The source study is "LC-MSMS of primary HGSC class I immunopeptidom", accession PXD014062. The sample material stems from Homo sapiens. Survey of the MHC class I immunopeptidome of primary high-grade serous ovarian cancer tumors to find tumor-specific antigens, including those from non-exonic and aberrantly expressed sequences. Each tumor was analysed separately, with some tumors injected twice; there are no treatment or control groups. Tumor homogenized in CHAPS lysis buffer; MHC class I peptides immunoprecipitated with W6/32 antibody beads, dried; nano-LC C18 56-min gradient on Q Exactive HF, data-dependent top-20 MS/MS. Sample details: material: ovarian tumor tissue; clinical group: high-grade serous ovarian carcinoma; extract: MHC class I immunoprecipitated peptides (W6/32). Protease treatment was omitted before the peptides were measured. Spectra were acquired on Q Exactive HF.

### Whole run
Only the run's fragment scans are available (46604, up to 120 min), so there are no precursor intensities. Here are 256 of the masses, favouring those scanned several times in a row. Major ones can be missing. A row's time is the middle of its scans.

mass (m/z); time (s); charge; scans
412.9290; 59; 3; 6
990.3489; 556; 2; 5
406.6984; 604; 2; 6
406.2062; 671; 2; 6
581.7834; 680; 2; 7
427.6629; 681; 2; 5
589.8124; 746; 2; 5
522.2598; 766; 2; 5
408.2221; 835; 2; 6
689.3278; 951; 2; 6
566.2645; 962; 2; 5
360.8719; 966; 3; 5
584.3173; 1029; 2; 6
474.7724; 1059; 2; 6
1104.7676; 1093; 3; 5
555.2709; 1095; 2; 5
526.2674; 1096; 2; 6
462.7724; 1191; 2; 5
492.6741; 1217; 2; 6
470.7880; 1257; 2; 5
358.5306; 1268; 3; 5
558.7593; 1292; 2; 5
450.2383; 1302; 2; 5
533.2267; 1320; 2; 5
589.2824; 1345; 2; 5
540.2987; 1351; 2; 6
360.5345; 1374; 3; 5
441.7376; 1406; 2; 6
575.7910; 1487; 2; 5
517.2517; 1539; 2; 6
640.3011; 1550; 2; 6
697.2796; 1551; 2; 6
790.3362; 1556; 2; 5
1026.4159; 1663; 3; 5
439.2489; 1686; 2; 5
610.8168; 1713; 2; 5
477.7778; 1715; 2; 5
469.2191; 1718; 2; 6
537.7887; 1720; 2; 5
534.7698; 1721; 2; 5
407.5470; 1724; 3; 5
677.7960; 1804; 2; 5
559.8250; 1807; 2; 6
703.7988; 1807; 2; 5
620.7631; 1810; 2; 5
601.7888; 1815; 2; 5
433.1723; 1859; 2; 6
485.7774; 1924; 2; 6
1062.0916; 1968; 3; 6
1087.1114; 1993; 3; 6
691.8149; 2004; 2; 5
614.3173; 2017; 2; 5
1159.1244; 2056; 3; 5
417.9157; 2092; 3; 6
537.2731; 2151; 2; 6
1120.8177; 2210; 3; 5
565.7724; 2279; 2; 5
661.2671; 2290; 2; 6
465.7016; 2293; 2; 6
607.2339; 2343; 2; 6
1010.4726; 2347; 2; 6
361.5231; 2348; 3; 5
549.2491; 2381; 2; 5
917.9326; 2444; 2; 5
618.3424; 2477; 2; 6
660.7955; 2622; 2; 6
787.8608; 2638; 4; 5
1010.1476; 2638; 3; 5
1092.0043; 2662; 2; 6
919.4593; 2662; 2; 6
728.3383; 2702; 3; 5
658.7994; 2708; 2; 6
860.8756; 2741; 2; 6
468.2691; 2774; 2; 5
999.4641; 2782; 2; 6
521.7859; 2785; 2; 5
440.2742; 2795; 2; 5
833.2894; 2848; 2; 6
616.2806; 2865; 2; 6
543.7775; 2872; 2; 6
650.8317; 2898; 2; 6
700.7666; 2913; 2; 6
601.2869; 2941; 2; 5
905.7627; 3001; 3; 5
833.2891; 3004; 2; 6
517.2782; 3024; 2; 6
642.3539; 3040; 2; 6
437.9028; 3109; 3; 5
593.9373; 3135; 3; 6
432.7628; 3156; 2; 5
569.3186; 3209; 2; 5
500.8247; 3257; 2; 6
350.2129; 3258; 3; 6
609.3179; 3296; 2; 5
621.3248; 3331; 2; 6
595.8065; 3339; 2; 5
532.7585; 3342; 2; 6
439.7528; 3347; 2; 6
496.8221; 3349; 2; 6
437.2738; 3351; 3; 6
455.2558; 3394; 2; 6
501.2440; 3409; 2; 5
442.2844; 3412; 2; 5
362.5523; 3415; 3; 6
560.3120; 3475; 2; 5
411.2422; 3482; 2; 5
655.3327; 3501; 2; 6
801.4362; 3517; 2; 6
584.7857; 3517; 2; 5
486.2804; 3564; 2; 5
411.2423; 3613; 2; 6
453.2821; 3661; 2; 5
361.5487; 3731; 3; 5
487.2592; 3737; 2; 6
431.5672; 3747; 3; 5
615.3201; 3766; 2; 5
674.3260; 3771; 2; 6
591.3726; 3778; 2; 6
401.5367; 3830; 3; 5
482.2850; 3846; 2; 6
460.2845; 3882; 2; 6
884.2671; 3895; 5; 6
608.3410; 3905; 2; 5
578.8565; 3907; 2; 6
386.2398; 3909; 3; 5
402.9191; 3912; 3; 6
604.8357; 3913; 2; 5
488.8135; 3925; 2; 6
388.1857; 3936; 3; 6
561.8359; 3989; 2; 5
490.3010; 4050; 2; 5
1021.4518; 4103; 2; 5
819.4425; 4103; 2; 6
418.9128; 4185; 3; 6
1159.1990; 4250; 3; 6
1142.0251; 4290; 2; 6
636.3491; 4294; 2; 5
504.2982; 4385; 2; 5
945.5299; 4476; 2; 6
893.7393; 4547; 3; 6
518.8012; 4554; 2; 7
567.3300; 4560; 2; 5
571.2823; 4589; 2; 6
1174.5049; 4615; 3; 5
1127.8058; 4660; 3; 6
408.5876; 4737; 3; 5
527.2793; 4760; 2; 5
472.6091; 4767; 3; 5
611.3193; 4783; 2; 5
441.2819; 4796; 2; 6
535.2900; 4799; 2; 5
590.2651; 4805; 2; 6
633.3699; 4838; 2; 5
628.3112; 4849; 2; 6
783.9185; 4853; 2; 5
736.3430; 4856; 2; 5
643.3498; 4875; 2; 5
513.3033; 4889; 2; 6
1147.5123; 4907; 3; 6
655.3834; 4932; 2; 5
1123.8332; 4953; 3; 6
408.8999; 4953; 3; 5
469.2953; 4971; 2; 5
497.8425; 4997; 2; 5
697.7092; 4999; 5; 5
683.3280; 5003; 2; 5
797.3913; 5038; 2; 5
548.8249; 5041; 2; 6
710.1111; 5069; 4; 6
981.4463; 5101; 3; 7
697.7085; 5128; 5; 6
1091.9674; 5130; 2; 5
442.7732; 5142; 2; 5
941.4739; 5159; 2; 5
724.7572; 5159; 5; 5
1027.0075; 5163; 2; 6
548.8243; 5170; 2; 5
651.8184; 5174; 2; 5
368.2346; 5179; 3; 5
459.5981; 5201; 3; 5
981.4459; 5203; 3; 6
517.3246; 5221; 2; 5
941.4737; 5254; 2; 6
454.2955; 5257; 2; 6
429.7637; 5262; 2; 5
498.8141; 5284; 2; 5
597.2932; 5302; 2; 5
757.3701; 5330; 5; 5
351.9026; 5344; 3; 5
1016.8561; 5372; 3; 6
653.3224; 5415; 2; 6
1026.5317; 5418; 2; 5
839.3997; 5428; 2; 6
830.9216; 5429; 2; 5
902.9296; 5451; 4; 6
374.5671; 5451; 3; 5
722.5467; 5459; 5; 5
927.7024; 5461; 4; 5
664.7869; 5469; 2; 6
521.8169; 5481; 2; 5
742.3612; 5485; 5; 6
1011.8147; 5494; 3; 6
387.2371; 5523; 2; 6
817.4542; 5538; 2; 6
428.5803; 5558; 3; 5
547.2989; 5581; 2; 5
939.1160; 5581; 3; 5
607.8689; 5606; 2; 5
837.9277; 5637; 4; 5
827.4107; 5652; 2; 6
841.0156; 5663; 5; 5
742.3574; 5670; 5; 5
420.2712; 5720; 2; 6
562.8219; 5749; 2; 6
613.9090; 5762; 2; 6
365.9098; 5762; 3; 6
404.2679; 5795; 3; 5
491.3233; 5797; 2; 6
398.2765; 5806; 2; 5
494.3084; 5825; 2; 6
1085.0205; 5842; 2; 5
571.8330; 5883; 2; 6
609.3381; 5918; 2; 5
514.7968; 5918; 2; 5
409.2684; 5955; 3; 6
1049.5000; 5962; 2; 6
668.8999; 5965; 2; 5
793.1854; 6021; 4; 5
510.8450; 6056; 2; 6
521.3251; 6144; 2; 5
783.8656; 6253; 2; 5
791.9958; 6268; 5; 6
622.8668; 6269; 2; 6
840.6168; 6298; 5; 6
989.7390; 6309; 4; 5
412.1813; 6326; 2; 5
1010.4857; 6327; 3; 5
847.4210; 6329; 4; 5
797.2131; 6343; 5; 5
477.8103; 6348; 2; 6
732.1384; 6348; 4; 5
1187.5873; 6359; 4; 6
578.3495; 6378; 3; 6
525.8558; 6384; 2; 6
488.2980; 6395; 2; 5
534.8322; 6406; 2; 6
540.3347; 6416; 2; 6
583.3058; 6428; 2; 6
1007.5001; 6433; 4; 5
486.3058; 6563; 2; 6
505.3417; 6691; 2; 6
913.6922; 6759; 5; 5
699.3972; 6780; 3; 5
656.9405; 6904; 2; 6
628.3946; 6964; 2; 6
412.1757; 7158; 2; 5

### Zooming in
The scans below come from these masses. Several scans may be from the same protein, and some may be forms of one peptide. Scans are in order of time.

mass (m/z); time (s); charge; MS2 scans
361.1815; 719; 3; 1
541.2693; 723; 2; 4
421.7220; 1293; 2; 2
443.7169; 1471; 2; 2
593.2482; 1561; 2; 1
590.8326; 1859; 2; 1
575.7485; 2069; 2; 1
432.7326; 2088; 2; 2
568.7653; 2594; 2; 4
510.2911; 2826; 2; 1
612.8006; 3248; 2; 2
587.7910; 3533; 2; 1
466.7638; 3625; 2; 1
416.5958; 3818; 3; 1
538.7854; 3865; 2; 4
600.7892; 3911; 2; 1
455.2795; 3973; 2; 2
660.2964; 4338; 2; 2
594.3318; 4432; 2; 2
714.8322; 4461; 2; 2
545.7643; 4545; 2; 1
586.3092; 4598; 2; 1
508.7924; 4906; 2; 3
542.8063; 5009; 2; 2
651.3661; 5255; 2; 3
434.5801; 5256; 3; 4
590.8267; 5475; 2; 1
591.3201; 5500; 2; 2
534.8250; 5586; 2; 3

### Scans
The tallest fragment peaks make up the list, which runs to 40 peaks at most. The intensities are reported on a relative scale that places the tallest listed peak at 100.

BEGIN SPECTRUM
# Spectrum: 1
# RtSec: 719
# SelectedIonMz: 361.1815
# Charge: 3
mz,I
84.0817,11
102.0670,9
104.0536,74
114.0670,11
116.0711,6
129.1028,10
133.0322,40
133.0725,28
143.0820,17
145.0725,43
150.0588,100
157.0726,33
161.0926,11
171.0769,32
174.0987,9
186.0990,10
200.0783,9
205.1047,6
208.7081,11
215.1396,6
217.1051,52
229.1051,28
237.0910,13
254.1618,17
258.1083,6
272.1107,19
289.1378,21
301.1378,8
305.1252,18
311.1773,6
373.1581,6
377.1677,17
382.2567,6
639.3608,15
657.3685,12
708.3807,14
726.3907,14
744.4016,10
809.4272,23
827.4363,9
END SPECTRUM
Identified fragments:
y(1) 150.0588
y(2) 237.0910
b(2) 254.1618
b(3) 382.2567
b(6) 657.3685
b(6)-H2O 639.3608
b(8)-H2O 827.4363
int. STST 377.1677
Imm-K-NH3 84.0817
Imm-M 104.0536
Possible sequences:
  RPKSTSTSSM (95%)

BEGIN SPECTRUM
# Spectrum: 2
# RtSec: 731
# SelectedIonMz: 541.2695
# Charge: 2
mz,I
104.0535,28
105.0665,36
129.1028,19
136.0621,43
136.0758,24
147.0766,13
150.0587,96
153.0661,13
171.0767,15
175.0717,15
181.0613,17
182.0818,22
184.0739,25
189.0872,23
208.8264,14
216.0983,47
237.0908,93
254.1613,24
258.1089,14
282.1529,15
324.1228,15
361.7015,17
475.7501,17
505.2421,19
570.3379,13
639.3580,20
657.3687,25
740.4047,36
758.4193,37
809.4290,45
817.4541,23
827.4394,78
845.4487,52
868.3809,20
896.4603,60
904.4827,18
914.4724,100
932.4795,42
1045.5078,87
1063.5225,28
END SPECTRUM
The same neutral mass as scan 1, at another charge and at about the same time. The peaks in common include scan 1's b(2), b(6), y(1) and y(2).
Identified fragments:
y(1) 150.0587
y(2) 237.0908
y(3) 324.1228
b(2) 254.1613
b(5) 570.3379
b(6) 657.3687
b(7) 758.4193
b(8) 845.4487
b(9) 932.4795
b(6)-H2O 639.3580
b(7)-H2O 740.4047
b(8)-H2O 827.4394
b(9)-H2O 914.4724
a(8) 817.4541
a(9) 904.4827
int. SS-CO 147.0766
int. ST-H2O 171.0767
int. SS 175.0717
int. ST 189.0872
Imm-M 104.0535
Possible sequences:
  RPKSTSTSSM (99%)

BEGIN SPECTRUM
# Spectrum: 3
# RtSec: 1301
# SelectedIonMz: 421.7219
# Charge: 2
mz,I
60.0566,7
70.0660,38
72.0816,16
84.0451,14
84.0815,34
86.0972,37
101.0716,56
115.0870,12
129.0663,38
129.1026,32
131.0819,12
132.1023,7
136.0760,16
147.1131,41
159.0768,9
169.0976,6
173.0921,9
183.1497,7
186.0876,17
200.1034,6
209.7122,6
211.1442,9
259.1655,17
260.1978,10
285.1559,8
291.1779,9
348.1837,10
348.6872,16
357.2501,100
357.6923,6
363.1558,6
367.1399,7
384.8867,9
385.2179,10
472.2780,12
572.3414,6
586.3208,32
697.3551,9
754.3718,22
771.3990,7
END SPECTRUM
Identified fragments:
y(1) 147.1131
y(2) 260.1978
y(3) 357.2501
y(4) 472.2780
y(5) 586.3208
y(6)++ 357.6923
y(7) 771.3990
b(2) 129.0663
y(1)-H2O 129.1026
y(6)-NH3 697.3551
y(6)-H2O++ 348.6872
y(7)-NH3 754.3718
a(2) 101.0716
int. PL-CO 183.1497
int. GQ 186.0876
int. PL 211.1442
Imm-P 70.0660
Imm-Q-NH3 84.0451
Imm-K-NH3 84.0815
Imm-L/I 86.0972
Possible sequences:
  AGQNDPLK (99%)

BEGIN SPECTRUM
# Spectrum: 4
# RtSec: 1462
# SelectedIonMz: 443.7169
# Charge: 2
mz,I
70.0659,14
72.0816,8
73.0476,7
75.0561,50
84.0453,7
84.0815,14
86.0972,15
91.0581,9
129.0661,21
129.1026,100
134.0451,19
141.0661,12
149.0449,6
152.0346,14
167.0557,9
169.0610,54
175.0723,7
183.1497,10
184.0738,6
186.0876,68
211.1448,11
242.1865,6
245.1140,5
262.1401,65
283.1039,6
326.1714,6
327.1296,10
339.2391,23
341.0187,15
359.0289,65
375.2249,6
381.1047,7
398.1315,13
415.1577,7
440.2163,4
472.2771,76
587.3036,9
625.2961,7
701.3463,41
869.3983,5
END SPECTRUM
Identified fragments:
y(1) 134.0451
y(2) 262.1401
y(3) 375.2249
y(4) 472.2771
y(5) 587.3036
y(6) 701.3463
b(2) 186.0876
b(4) 415.1577
b(6) 625.2961
y(2)-NH3 245.1140
b(2)-NH3 169.0610
b(3)-NH3 283.1039
b(4)-NH3 398.1315
int. PL-CO 183.1497
int. PL 211.1448
int. LK 242.1865
int. DPL 326.1714
int. NDP 327.1296
int. PLK 339.2391
int. NDPL 440.2163
Imm-P 70.0659
Imm-Q-NH3 84.0453
Imm-K-NH3 84.0815
Imm-L/I 86.0972
Possible sequences:
  GQNDPLKD (99%)

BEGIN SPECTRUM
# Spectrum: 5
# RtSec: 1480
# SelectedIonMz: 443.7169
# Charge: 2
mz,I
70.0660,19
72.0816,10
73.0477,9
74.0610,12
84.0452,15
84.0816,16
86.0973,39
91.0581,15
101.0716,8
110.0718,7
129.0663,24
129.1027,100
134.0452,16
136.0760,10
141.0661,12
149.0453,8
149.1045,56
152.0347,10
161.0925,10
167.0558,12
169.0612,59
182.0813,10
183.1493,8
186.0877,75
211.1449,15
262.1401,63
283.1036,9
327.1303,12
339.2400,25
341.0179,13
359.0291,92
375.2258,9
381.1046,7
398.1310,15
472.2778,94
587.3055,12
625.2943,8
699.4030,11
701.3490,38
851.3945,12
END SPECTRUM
The same precursor as scan 4 and at about the same time. The peaks in common include scan 4's b(2), b(6), y(1), y(2), y(3), y(4), y(5) and y(6).
Identified fragments:
y(1) 134.0452
y(2) 262.1401
y(3) 375.2258
y(4) 472.2778
y(5) 587.3055
y(6) 701.3490
b(2) 186.0877
b(6) 625.2943
b(2)-NH3 169.0612
b(3)-NH3 283.1036
b(4)-NH3 398.1310
int. PL-CO 183.1493
int. PL 211.1449
int. NDP 327.1303
int. PLK 339.2400
Imm-P 70.0660
Imm-Q-NH3 84.0452
Imm-K-NH3 84.0816
Imm-L/I 86.0973
Imm-Q 101.0716
Possible sequences:
  GQNDPLKD (99%)

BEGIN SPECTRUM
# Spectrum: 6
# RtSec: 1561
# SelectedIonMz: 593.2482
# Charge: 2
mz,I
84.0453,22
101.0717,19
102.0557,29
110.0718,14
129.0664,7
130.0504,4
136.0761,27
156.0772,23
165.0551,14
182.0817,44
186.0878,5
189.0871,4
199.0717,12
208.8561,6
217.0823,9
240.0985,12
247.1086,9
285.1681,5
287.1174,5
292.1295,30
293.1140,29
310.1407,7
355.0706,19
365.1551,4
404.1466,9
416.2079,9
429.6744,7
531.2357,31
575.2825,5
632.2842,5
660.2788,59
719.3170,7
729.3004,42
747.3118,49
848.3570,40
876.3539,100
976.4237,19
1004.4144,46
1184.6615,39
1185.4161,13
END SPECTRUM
Identified fragments:
y(1) 182.0817
y(2) 310.1407
b(2) 285.1681
b(3) 416.2079
b(4) 531.2357
b(5) 660.2788
b(6) 747.3118
b(7) 876.3539
b(8) 1004.4144
y(2)-H2O 292.1295
y(2)-NH3 293.1140
b(6)-H2O 729.3004
b(6)-H2O++ 365.1551
b(7)-H2O++ 429.6744
a(5) 632.2842
a(6) 719.3170
a(7) 848.3570
a(8) 976.4237
int. ES-CO 189.0871
int. ES-H2O 199.0717
int. ES 217.0823
Imm-E-H2O 84.0453
Imm-Q 101.0717
Imm-E 102.0557
Imm-Y 136.0761
Possible sequences:
  RQMDESEQY (99%)

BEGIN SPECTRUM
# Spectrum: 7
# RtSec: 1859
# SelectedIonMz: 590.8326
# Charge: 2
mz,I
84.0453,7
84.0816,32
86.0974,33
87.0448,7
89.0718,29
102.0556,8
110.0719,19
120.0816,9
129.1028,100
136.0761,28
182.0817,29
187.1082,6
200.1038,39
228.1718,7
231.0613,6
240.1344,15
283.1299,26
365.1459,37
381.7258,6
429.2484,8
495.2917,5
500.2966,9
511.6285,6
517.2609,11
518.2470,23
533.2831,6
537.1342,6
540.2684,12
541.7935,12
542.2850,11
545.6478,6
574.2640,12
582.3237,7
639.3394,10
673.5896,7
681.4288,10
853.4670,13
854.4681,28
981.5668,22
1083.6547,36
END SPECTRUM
Identified fragments:
y(1) 182.0817
y(2) 283.1299
y(4) 540.2684
y(5) 639.3394
y(7) 853.4670
y(8) 981.5668
b(2) 200.1038
b(4) 429.2484
b(9)++ 500.2966
parent-NH3++ 582.3237
Imm-E-H2O 84.0453
Imm-K-NH3 84.0816
Imm-L/I 86.0974
Imm-E 102.0556
Imm-Y 136.0761
Possible sequences:
  AQKTIVKETY (99%)

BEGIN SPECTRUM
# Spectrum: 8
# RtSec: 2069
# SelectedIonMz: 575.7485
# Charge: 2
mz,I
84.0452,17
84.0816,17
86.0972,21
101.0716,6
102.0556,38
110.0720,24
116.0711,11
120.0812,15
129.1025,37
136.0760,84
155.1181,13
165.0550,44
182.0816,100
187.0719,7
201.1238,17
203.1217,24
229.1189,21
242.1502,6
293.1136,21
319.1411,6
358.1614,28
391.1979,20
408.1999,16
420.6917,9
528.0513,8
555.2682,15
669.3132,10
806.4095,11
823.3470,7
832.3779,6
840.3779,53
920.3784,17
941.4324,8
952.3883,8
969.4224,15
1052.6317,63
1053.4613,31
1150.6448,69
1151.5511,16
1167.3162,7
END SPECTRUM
Identified fragments:
y(1) 182.0816
b(4) 408.1999
b(5) 555.2682
b(6) 669.3132
b(8) 840.3779
b(8)++ 420.6917
b(9) 969.4224
y(2)-H2O 293.1136
b(8)-NH3 823.3470
b(9)-NH3 952.3883
Imm-E-H2O 84.0452
Imm-Q 101.0716
Imm-E 102.0556
Imm-H 110.0720
Imm-F 120.0812
Imm-Y 136.0760
Possible sequences:
  AQAHFNNGEY (99%)

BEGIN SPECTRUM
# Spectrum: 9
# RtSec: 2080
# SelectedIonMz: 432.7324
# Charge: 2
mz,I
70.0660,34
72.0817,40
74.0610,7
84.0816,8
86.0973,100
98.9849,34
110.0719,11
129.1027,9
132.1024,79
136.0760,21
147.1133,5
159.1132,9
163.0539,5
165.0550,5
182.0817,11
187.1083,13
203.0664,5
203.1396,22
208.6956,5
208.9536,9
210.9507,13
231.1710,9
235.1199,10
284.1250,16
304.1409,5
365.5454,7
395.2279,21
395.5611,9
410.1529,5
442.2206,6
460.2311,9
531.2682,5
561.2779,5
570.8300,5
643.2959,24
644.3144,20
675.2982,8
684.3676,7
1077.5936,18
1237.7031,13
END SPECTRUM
Identified fragments:
y(1) 132.1024
y(2) 203.1396
b(6) 561.2779
b(3)-H2O 304.1409
b(7)-H2O 644.3144
int. PH 235.1199
Imm-P 70.0660
Imm-T 74.0610
Imm-L/I 86.0973
Imm-H 110.0719
Possible sequences:
  SPHPAATAL (75%)

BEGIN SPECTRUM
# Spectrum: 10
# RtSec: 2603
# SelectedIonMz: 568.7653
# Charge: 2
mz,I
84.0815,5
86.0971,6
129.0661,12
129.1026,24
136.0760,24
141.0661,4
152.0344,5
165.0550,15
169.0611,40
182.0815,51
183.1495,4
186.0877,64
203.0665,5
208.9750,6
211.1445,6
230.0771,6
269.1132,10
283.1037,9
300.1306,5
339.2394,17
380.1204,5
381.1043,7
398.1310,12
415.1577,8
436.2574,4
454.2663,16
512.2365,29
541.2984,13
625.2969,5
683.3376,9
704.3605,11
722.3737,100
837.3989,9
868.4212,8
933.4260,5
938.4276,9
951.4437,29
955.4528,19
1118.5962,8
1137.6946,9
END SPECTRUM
Relative to scan 4, this peptide measures about 250.10 Da heavier. Shared peaks include that scan's b(2), b(4) and b(6). Moved by the same mass: scan 4's y(2) to 512.2365 (y(4) here), y(4) to 722.3737 (y(6) here), y(5) to 837.3989 (y(7) here), y(6) to 951.4437 (y(8) here).
Identified fragments:
y(1) 182.0815
y(2) 269.1132
y(4) 512.2365
y(6) 722.3737
y(7) 837.3989
y(8) 951.4437
b(2) 186.0877
b(3) 300.1306
b(4) 415.1577
b(6) 625.2969
b(8) 868.4212
b(9) 955.4528
y(6)-H2O 704.3605
y(8)-H2O 933.4260
b(2)-NH3 169.0611
b(3)-NH3 283.1037
b(4)-NH3 398.1310
b(9)-NH3 938.4276
int. PL-CO 183.1495
int. DS 203.0665
int. PL 211.1445
int. ND 230.0771
int. PLK 339.2394
int. DPLK 454.2663
int. PLKDS 541.2984
Imm-K-NH3 84.0815
Imm-L/I 86.0971
Imm-Y 136.0760
Possible sequences:
  GQNDPLKDSY (99%)

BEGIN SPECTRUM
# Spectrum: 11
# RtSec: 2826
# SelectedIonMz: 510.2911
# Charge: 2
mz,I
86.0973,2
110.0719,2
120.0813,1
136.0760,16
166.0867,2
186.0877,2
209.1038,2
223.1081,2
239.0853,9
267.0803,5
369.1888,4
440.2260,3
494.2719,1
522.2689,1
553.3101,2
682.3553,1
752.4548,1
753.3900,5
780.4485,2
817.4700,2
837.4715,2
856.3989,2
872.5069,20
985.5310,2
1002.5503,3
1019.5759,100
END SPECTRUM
Identified fragments:
y(1) 166.0867
y(2) 223.1081
b(2) 186.0877
y(7)-NH3 817.4700
b(7)-NH3 780.4485
b(8)-NH3 837.4715
parent 1019.5759
Imm-L/I 86.0973
Imm-F 120.0813
Possible sequences:
  GQVRRSLGF (90%)
Likely co-fragmented peptide: YCAEIAHNV [z=2] - b(2) 267.0803, y(3) 369.1888, y(4) 440.2260, y(5) 553.3101, y(6) 682.3553, y(7) 753.3900, y(8) 856.3989

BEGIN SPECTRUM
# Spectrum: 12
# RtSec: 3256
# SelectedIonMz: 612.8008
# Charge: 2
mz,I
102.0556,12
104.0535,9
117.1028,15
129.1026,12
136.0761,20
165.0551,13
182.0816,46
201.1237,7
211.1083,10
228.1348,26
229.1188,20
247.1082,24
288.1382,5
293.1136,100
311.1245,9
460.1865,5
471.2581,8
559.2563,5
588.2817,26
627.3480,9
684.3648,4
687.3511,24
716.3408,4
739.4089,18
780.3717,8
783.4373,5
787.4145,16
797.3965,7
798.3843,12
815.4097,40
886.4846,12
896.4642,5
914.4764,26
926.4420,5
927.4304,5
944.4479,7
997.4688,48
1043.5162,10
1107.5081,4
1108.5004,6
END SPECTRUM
Identified fragments:
y(1) 182.0816
y(2) 311.1245
y(9) 997.4688
b(2) 228.1348
b(4) 471.2581
b(6) 627.3480
b(7) 684.3648
b(8) 815.4097
b(9) 914.4764
b(10) 1043.5162
y(2)-H2O 293.1136
y(10)-H2O 1107.5081
y(10)-NH3 1108.5004
b(2)-NH3 211.1083
b(8)-H2O 797.3965
b(8)-NH3 798.3843
b(9)-H2O 896.4642
a(8) 787.4145
a(9) 886.4846
int. VE-CO 201.1237
int. VE 229.1188
int. VGM 288.1382
Imm-E 102.0556
Imm-M 104.0535
Imm-Y 136.0761
Possible sequences:
  VQKDGVGMVEY (99%)

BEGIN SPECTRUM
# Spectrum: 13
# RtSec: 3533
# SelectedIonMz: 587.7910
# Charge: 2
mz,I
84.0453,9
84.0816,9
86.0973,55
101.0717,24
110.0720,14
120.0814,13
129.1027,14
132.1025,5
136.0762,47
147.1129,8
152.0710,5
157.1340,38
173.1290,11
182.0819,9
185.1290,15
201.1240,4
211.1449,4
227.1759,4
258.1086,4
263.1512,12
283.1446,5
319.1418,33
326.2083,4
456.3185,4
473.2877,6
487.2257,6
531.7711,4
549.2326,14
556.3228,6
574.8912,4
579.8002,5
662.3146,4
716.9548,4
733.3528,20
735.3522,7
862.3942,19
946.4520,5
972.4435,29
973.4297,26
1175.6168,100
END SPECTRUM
Identified fragments:
y(1) 182.0819
y(2) 319.1418
y(4) 549.2326
y(5) 662.3146
y(6) 733.3528
y(7) 862.3942
b(2) 185.1290
y(8)-H2O 972.4435
y(8)-NH3 973.4297
a(2) 157.1340
int. QE 258.1086
Imm-E-H2O 84.0453
Imm-L/I 86.0973
Imm-Q 101.0717
Imm-H 110.0720
Imm-Y 136.0762
Possible sequences:
  ALQEALTEHY (99%)

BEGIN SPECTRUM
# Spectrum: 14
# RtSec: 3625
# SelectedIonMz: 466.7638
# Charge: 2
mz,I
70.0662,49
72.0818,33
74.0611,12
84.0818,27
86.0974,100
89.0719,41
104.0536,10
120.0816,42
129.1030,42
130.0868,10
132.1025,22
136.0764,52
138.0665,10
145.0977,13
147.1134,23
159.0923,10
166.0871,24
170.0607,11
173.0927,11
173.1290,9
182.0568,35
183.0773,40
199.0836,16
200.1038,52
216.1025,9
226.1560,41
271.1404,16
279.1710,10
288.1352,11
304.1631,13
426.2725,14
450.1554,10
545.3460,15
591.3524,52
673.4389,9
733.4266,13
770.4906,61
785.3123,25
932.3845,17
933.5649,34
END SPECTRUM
Identified fragments:
y(1) 166.0871
y(2) 279.1710
y(5) 591.3524
y(7) 733.4266
b(2) 200.1038
b(3) 271.1404
b(2)-NH3 183.0773
int. PKSL 426.2725
Imm-P 70.0662
Imm-K-NH3 84.0818
Imm-L/I 86.0974
Imm-F 120.0816
Possible sequences:
  AQAAPKSLF (99%)

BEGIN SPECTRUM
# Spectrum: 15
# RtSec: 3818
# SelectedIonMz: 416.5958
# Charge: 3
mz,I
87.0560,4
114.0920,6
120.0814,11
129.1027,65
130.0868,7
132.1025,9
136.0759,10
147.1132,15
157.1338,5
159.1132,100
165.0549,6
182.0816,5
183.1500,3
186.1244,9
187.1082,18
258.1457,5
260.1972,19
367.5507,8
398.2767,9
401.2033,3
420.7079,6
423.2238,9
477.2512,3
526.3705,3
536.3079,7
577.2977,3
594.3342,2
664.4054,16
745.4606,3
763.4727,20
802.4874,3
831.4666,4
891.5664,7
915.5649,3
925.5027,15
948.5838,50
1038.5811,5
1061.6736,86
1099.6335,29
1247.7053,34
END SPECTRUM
Identified fragments:
y(1) 147.1132
y(3) 423.2238
y(4) 536.3079
y(5) 664.4054
y(6) 763.4727
y(7) 891.5664
y(8) 948.5838
y(9) 1061.6736
b(2) 187.1082
y(1)-H2O 129.1027
y(1)-NH3 130.0868
y(2)-H2O 258.1457
y(6)-H2O 745.4606
a(2) 159.1132
int. GK 186.1244
int. VLGK 398.2767
Imm-F 120.0814
Possible sequences:
  SVLGKVKIFEK (99%)

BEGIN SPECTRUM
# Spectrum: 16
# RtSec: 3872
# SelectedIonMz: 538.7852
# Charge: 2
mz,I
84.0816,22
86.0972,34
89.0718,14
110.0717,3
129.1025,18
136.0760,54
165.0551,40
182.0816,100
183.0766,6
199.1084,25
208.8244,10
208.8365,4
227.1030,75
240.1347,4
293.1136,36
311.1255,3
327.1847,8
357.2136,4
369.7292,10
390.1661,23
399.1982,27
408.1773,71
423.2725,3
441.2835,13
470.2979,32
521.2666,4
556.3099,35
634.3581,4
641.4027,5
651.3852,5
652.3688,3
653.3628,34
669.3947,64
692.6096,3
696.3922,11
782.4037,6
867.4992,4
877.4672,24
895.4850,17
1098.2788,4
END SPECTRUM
Identified fragments:
y(1) 182.0816
y(2) 311.1255
y(3) 408.1773
y(4) 521.2666
y(7) 877.4672
b(4) 441.2835
b(5) 556.3099
b(6) 669.3947
b(8) 895.4850
y(2)-H2O 293.1136
y(3)-H2O 390.1661
b(2)-NH3 183.0766
b(4)-H2O 423.2725
b(6)-H2O 651.3852
b(6)-NH3 652.3688
a(6) 641.4027
a(8) 867.4992
int. PE-CO 199.1084
int. PE 227.1030
int. KID 357.2136
int. KIDL 470.2979
Imm-K-NH3 84.0816
Imm-L/I 86.0972
Imm-Y 136.0760
Possible sequences:
  AQKIDLPEY (99%)

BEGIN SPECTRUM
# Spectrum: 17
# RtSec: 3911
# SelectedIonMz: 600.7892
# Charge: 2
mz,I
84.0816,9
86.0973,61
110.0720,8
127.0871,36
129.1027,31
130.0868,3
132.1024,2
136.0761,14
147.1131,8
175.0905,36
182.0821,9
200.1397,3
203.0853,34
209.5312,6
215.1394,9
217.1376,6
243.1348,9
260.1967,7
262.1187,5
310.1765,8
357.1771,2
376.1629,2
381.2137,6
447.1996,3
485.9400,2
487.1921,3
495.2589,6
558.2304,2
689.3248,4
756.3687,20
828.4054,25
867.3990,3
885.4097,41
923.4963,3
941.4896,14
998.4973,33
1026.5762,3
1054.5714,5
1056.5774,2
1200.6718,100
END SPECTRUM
Identified fragments:
y(1) 182.0821
y(2) 310.1765
y(3) 381.2137
y(4) 495.2589
y(6) 756.3687
y(7) 885.4097
y(8) 998.4973
b(2) 203.0853
y(7)-H2O 867.3990
a(2) 175.0905
int. AK 200.1397
int. IE-CO 215.1394
int. IE 243.1348
int. NF 262.1187
int. IEN 357.1771
int. NFN 376.1629
int. NFNA 447.1996
Imm-K-NH3 84.0816
Imm-L/I 86.0973
Imm-Y 136.0761
Possible sequences:
  AMIENFNAKY (99%)

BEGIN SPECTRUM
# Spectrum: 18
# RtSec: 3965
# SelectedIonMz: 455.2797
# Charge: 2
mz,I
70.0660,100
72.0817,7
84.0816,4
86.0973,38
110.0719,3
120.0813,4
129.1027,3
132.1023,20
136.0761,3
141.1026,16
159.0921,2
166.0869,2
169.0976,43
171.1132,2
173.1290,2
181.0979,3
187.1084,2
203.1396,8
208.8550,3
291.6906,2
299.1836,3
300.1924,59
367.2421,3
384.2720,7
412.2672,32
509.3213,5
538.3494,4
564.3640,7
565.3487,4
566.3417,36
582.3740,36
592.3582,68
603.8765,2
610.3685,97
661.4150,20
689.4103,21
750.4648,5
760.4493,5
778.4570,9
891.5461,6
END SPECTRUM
Identified fragments:
y(1) 132.1023
y(2) 203.1396
y(3) 300.1924
b(3) 299.1836
b(4) 412.2672
b(5) 509.3213
b(6) 610.3685
b(8) 778.4570
b(6)-H2O 592.3582
b(7)-H2O 689.4103
b(8)-H2O 760.4493
a(4) 384.2720
a(6) 582.3740
a(8) 750.4648
int. PA-CO 141.1026
int. PA 169.0976
Imm-P 70.0660
Imm-L/I 86.0973
Possible sequences:
  RAALPTPAL (99%)

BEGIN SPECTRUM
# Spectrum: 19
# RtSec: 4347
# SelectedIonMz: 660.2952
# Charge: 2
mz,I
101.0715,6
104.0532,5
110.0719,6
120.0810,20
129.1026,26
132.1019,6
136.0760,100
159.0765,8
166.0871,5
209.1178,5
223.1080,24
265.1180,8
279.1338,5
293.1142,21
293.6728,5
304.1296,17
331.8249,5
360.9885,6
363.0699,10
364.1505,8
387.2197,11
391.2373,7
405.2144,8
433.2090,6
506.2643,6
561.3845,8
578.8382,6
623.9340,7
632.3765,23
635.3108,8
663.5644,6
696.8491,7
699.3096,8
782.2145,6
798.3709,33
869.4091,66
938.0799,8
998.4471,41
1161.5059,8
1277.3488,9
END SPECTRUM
Identified fragments:
y(3) 391.2373
y(4) 506.2643
y(5) 635.3108
y(6) 798.3709
y(7) 869.4091
y(8) 998.4471
y(9) 1161.5059
b(2) 159.0765
y(1)-H2O 129.1026
b(3)-H2O 304.1296
int. YE-CO 265.1180
int. YE 293.1142
int. YEA 364.1505
Imm-M 104.0532
Imm-Y 136.0760
Possible sequences:
  ASYEAYEDLMK (99%)

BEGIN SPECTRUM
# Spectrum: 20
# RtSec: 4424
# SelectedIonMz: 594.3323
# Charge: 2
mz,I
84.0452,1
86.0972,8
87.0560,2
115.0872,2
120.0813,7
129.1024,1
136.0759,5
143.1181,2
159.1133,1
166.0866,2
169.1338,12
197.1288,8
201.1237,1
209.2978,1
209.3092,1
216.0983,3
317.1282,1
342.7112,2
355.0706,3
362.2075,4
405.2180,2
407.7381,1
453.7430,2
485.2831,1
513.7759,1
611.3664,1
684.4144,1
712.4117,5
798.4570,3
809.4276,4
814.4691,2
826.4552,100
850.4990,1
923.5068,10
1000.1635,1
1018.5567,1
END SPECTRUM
Identified fragments:
y(1) 166.0866
y(3) 362.2075
b(2) 216.0983
b(4) 485.2831
b(6) 712.4117
b(7) 826.4552
b(8) 923.5068
b(7)-NH3 809.4276
b(7)-NH3++ 405.2180
b(8)-NH3++ 453.7430
a(6) 684.4144
a(7) 798.4570
int. PV-CO 169.1338
int. PV 197.1288
Imm-Q-NH3 84.0452
Imm-L/I 86.0972
Imm-N 87.0560
Imm-F 120.0813
Possible sequences:
  SQIRNLNPVF (99%)

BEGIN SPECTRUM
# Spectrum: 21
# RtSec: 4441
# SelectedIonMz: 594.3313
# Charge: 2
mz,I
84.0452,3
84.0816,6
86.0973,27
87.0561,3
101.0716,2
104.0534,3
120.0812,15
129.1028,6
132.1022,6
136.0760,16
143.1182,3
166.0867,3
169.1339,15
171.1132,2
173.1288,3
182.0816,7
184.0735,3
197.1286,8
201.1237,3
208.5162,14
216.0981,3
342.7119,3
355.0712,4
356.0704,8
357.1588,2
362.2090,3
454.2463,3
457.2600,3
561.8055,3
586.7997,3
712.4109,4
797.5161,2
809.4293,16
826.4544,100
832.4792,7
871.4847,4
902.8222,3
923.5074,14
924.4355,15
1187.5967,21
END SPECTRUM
The same precursor as scan 20 and at about the same time. The peaks in common include scan 20's b(2), b(6), b(7), b(8), y(1) and y(3).
Identified fragments:
y(1) 166.0867
y(3) 362.2090
b(2) 216.0981
b(6) 712.4109
b(7) 826.4544
b(8) 923.5074
b(7)-NH3 809.4293
int. PV-CO 169.1339
int. PV 197.1286
Imm-Q-NH3 84.0452
Imm-L/I 86.0973
Imm-N 87.0561
Imm-Q 101.0716
Imm-F 120.0812
Possible sequences:
  SQIRNLNPVF (99%)

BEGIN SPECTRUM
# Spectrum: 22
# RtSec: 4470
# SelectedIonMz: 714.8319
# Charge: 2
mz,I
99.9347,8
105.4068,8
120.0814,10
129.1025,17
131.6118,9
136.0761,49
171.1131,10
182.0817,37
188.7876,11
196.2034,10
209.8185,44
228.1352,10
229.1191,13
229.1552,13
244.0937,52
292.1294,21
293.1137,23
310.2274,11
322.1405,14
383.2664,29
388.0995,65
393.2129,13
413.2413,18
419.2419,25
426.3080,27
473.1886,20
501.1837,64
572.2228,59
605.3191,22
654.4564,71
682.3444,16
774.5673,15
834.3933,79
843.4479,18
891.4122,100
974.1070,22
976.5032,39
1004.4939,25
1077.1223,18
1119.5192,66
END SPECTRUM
Identified fragments:
y(1) 182.0817
b(3) 419.2419
b(4) 605.3191
b(6) 834.3933
b(7) 891.4122
b(8) 1004.4939
b(9) 1119.5192
y(2)-H2O 292.1294
y(2)-NH3 293.1137
a(8) 976.5032
Imm-Y 136.0761
Possible sequences:
  RVYWNDGLDQY (99%)

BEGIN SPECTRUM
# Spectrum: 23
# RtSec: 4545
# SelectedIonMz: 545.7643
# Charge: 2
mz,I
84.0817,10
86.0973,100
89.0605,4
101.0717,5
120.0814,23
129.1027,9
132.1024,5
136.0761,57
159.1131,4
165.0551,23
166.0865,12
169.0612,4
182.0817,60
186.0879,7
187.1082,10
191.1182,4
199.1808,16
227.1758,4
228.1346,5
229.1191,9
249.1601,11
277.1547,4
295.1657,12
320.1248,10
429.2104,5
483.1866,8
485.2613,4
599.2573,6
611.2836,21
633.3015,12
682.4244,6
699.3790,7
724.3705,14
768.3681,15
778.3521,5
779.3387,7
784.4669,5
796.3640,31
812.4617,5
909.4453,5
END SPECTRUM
Identified fragments:
y(1) 182.0817
y(2) 295.1657
b(2) 186.0879
b(4) 429.2104
b(6) 633.3015
b(7) 796.3640
b(8) 909.4453
y(2)-H2O 277.1547
b(2)-NH3 169.0612
b(7)-H2O 778.3521
b(7)-NH3 779.3387
a(7) 768.3681
int. DGF 320.1248
int. DGFY 483.1866
Imm-K-NH3 84.0817
Imm-L/I 86.0973
Imm-Q 101.0717
Imm-F 120.0814
Imm-Y 136.0761
Possible sequences:
  GQKDGFYLY (99%)

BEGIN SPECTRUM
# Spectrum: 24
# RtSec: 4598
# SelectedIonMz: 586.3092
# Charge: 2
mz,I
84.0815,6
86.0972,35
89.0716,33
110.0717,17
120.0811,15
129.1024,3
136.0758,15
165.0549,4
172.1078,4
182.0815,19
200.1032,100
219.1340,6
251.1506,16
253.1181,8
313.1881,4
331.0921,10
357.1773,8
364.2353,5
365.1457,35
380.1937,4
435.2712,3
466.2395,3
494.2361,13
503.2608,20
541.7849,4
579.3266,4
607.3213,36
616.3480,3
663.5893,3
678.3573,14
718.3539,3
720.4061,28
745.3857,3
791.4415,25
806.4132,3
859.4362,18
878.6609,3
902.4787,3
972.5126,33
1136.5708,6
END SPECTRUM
Identified fragments:
y(1) 182.0815
y(2) 253.1181
y(4) 503.2608
y(5) 616.3480
y(6) 745.3857
y(7) 859.4362
y(8) 972.5126
b(2) 200.1032
b(3) 313.1881
b(7) 806.4132
y(9)-H2O++ 541.7849
b(8)-NH3 902.4787
a(2) 172.1078
int. LH 251.1506
int. INE 357.1773
int. LHL 364.2353
int. ELH 380.1937
int. LHLA 435.2712
int. NELH 494.2361
Imm-L/I 86.0972
Imm-H 110.0717
Imm-Y 136.0758
Possible sequences:
  AQINELHLAY (99%)

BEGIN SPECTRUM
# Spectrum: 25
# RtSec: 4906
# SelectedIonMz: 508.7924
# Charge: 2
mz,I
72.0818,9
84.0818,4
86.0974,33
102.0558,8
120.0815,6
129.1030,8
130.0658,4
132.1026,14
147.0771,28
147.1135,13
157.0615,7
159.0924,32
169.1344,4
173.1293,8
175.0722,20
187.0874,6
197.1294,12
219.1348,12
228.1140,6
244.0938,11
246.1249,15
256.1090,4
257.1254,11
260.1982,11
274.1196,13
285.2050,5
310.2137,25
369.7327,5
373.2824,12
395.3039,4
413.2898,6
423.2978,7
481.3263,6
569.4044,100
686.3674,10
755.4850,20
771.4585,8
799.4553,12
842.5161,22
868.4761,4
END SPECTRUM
Identified fragments:
y(1) 147.1135
y(2) 260.1982
y(3) 373.2824
y(5) 569.4044
y(5)++ 285.2050
y(6) 755.4850
y(7) 842.5161
b(2) 175.0722
y(1)-H2O 129.1030
y(6)-NH3++ 369.7327
b(2)-H2O 157.0615
b(3)-H2O 244.0938
a(2) 147.0771
int. PV-CO 169.1344
int. PV 197.1294
int. SW-CO 246.1249
int. SW-H2O 256.1090
int. SW 274.1196
int. PVI 310.2137
int. PVIL 423.2978
Imm-V 72.0818
Imm-K-NH3 84.0818
Imm-L/I 86.0974
Imm-W 159.0924
Possible sequences:
  SSSWPVILK (99%)

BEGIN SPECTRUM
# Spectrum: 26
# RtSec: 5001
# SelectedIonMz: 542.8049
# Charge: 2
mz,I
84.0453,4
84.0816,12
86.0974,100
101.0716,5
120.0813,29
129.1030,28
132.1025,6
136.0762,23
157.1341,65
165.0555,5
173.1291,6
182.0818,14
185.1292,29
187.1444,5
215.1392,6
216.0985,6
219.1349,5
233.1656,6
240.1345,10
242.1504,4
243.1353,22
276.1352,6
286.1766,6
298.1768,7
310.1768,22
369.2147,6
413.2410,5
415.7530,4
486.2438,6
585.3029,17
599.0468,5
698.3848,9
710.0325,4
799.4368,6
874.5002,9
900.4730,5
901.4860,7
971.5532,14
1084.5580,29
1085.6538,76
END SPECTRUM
Identified fragments:
y(1) 182.0818
y(2) 310.1768
y(4) 585.3029
y(5) 698.3848
y(6) 799.4368
y(7) 900.4730
b(2) 185.1292
b(3) 286.1766
b(4)-H2O 369.2147
a(2) 157.1341
int. LT-CO 187.1444
int. LT 215.1392
int. FQ 276.1352
Imm-Q-NH3 84.0453
Imm-K-NH3 84.0816
Imm-L/I 86.0974
Imm-Q 101.0716
Imm-F 120.0813
Imm-Y 136.0762
Possible sequences:
  ALTTIFQKY (99%)

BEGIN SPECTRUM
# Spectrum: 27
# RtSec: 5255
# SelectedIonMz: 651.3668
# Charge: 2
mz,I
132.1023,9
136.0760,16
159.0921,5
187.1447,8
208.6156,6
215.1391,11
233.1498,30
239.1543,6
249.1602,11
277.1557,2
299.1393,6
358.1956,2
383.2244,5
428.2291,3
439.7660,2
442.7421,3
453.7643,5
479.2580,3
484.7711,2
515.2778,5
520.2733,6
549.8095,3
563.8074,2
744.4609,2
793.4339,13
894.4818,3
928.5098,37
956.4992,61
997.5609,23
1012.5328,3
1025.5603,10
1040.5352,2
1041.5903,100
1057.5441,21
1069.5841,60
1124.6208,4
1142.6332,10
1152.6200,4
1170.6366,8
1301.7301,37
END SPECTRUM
Identified fragments:
y(1) 132.1023
y(2) 233.1498
b(6) 793.4339
b(7) 956.4992
b(8) 1069.5841
b(9) 1170.6366
y(2)-H2O 215.1391
b(9)-H2O 1152.6200
a(7) 928.5098
a(8) 1041.5903
a(9) 1142.6332
parent 1301.7301
Imm-Y 136.0760
Possible sequences:
  TPRKFYYITL (90%)

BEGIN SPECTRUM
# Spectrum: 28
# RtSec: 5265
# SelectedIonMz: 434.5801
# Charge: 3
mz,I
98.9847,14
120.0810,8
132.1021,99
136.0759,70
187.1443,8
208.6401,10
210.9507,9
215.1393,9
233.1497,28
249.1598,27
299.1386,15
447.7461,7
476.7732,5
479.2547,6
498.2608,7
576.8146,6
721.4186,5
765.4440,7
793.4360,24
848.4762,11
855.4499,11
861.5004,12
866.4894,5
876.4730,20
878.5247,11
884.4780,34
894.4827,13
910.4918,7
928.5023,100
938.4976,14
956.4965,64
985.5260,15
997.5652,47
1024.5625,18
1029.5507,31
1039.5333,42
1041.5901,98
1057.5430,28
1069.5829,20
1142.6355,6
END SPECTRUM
The same neutral mass as scan 27, at another charge and at about the same time. Shared peaks include that scan's b(6), b(7), b(8), y(1) and y(2).
Identified fragments:
y(1) 132.1021
y(2) 233.1497
b(6) 793.4360
b(7) 956.4965
b(8) 1069.5829
y(2)-H2O 215.1393
b(7)-H2O 938.4976
b(9)-H2O++ 576.8146
a(6) 765.4440
a(7) 928.5023
a(8) 1041.5901
int. PRKFYY 855.4499
Imm-F 120.0810
Imm-Y 136.0759
Possible sequences:
  TPRKFYYITL (90%)

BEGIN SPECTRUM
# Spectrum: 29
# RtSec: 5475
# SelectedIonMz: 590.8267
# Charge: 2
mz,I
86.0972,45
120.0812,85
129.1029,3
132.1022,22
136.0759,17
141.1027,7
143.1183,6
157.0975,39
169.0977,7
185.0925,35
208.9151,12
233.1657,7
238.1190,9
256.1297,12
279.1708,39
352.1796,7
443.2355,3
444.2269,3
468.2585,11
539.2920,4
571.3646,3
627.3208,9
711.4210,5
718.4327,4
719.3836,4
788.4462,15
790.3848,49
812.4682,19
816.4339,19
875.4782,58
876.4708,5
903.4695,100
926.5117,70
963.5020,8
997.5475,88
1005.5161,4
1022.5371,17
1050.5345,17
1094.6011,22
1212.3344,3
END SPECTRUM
Identified fragments:
b(2) 185.0925
b(3) 256.1297
b(6) 627.3208
b(7) 790.3848
b(8) 903.4695
b(9) 1050.5345
b(3)-H2O 238.1190
b(8)-H2O++ 443.2355
a(2) 157.0975
a(8) 875.4782
a(9) 1022.5371
int. PA-CO 141.1027
int. PA 169.0977
Imm-L/I 86.0972
Imm-F 120.0812
Imm-Y 136.0759
Possible sequences:
  SPANTRYLFL-(-0.98) (99%)

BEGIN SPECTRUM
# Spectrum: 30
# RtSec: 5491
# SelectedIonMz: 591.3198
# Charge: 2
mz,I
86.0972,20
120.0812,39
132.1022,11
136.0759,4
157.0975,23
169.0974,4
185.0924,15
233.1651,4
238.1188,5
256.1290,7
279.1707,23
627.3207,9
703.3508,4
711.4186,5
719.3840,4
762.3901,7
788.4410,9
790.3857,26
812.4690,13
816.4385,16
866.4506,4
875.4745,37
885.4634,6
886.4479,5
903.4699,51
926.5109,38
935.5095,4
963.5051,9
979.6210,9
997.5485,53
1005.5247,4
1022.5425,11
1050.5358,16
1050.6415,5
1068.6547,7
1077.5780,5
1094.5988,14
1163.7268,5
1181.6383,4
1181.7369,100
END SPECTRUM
Against scan 29, this peptide measures about 0.99 Da heavier. Recurring here: scan 29's b(2), b(3), b(6), b(7), b(8) and b(9).
Identified fragments:
y(1) 132.1022
y(2) 279.1707
y(5) 711.4186
y(6) 812.4690
y(7) 926.5109
y(8) 997.5485
y(9) 1094.5988
b(2) 185.0924
b(3) 256.1290
b(6) 627.3207
b(7) 790.3857
b(8) 903.4699
b(9) 1050.5358
y(9)-NH3 1077.5780
b(3)-H2O 238.1188
b(8)-H2O 885.4634
b(8)-NH3 886.4479
a(2) 157.0975
a(7) 762.3901
a(8) 875.4745
a(9) 1022.5425
parent 1181.6383
int. PA 169.0974
int. PANTRY 703.3508
Imm-L/I 86.0972
Imm-F 120.0812
Imm-Y 136.0759
Possible sequences:
  SPANTRYLFL (99%)

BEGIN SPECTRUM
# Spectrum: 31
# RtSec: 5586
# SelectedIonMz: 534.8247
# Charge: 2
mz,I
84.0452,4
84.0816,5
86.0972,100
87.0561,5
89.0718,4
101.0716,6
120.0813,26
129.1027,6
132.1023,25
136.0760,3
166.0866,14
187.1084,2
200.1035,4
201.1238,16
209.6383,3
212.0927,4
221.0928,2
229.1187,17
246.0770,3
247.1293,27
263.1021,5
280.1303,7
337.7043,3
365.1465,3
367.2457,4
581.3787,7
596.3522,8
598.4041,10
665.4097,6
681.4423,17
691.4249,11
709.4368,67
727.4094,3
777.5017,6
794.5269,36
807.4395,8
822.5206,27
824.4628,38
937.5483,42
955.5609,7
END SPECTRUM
Identified fragments:
y(1) 132.1023
y(2) 247.1293
y(8) 955.5609
b(3) 367.2457
b(5) 581.3787
b(6) 709.4368
b(7) 822.5206
b(8) 937.5483
y(2)-H2O 229.1187
b(6)-H2O 691.4249
a(6) 681.4423
a(7) 794.5269
int. PRLTQ 596.3522
Imm-Q-NH3 84.0452
Imm-L/I 86.0972
Imm-Q 101.0716
Possible sequences:
  LPRLTQLDL (99%)

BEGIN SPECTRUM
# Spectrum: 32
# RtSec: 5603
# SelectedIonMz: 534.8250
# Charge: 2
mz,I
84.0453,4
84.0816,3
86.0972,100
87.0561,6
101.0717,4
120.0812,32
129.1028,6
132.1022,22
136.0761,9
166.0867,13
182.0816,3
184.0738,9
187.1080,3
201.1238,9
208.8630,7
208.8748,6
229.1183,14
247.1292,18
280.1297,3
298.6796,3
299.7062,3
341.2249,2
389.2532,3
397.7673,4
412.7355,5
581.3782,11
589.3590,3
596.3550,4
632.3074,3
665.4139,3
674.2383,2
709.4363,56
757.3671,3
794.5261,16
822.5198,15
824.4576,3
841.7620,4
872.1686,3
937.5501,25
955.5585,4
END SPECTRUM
Same precursor as scan 31 and at about the same time. The peaks in common include scan 31's b(5), b(6), b(7), b(8), y(1), y(2) and y(8).
Identified fragments:
y(1) 132.1022
y(2) 247.1292
y(8) 955.5585
b(5) 581.3782
b(6) 709.4363
b(7) 822.5198
b(8) 937.5501
y(2)-H2O 229.1183
a(7) 794.5261
int. PRLTQ 596.3550
Imm-Q-NH3 84.0453
Imm-L/I 86.0972
Imm-Q 101.0717
Possible sequences:
  LPRLTQLDL (99%)

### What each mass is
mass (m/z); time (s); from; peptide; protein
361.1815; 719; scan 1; RPKSTSTSSM; MAP4
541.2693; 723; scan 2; RPKSTSTSSM; MAP4
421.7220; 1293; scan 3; AGQNDPLK; MAP4
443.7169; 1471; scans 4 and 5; GQNDPLKD; MAP4
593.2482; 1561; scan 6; RQMDESEQY; KIFAP3
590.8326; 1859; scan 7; AQKTIVKETY; EXOC7
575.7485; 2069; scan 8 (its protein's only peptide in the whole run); AQAHFNNGEY; TTC32 (rests on one peptide)
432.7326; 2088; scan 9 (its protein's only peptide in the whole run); SPHPAATAL (uncertain); LPCAT4, if the peptide is right (rests on one peptide)
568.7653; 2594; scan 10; GQNDPLKDSY; MAP4
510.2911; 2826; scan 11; GQVRRSLGF; C1QA
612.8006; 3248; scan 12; VQKDGVGMVEY; SRSF9
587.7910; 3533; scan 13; ALQEALTEHY; BTG2
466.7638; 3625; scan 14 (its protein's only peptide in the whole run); AQAAPKSLF; L3MBTL3 (rests on one peptide)
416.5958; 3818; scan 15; SVLGKVKIFEK; TJP2
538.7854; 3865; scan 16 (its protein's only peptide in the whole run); AQKIDLPEY; ITPA (rests on one peptide)
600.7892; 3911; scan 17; AMIENFNAKY; NAA10 (or a close relative)
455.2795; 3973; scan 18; RAALPTPAL; PTPN23
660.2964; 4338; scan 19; ASYEAYEDLMK; PTPN23
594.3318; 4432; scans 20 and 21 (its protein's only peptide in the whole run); SQIRNLNPVF; USP8 (rests on one peptide)
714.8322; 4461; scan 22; RVYWNDGLDQY; PAPSS1
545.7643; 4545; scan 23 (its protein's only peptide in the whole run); GQKDGFYLY; CBLC (rests on one peptide)
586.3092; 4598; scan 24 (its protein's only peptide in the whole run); AQINELHLAY; ASB3 (rests on one peptide)
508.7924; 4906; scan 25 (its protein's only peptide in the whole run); SSSWPVILK; STAP2 (rests on one peptide)
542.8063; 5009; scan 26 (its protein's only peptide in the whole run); ALTTIFQKY; VPS53 (rests on one peptide)
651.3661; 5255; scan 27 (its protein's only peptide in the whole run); TPRKFYYITL; HS6ST1 (rests on one peptide)
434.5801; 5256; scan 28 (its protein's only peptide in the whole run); TPRKFYYITL; HS6ST1 (rests on one peptide)
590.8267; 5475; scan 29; SPANTRYLFL-(-0.98); PPP3CA (or a close relative)
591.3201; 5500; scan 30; SPANTRYLFL; PPP3CA (or a close relative)
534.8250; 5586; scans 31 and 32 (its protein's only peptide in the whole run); LPRLTQLDL; LRIG1 (rests on one peptide)

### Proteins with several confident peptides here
- Scans 1, 2, 3, 4, 5 and 10: 4 peptides of Microtubule-associated protein 4 (MAP4, P27816). These scans cover residues 166-176 and 860-869 of its 1152 residues.
- Scans 18 and 19: 2 peptides of Tyrosine-protein phosphatase non-receptor type 23 (PTPN23, Q9H3S7). These scans cover residues 537-545 and 660-670 of its 1636 residues.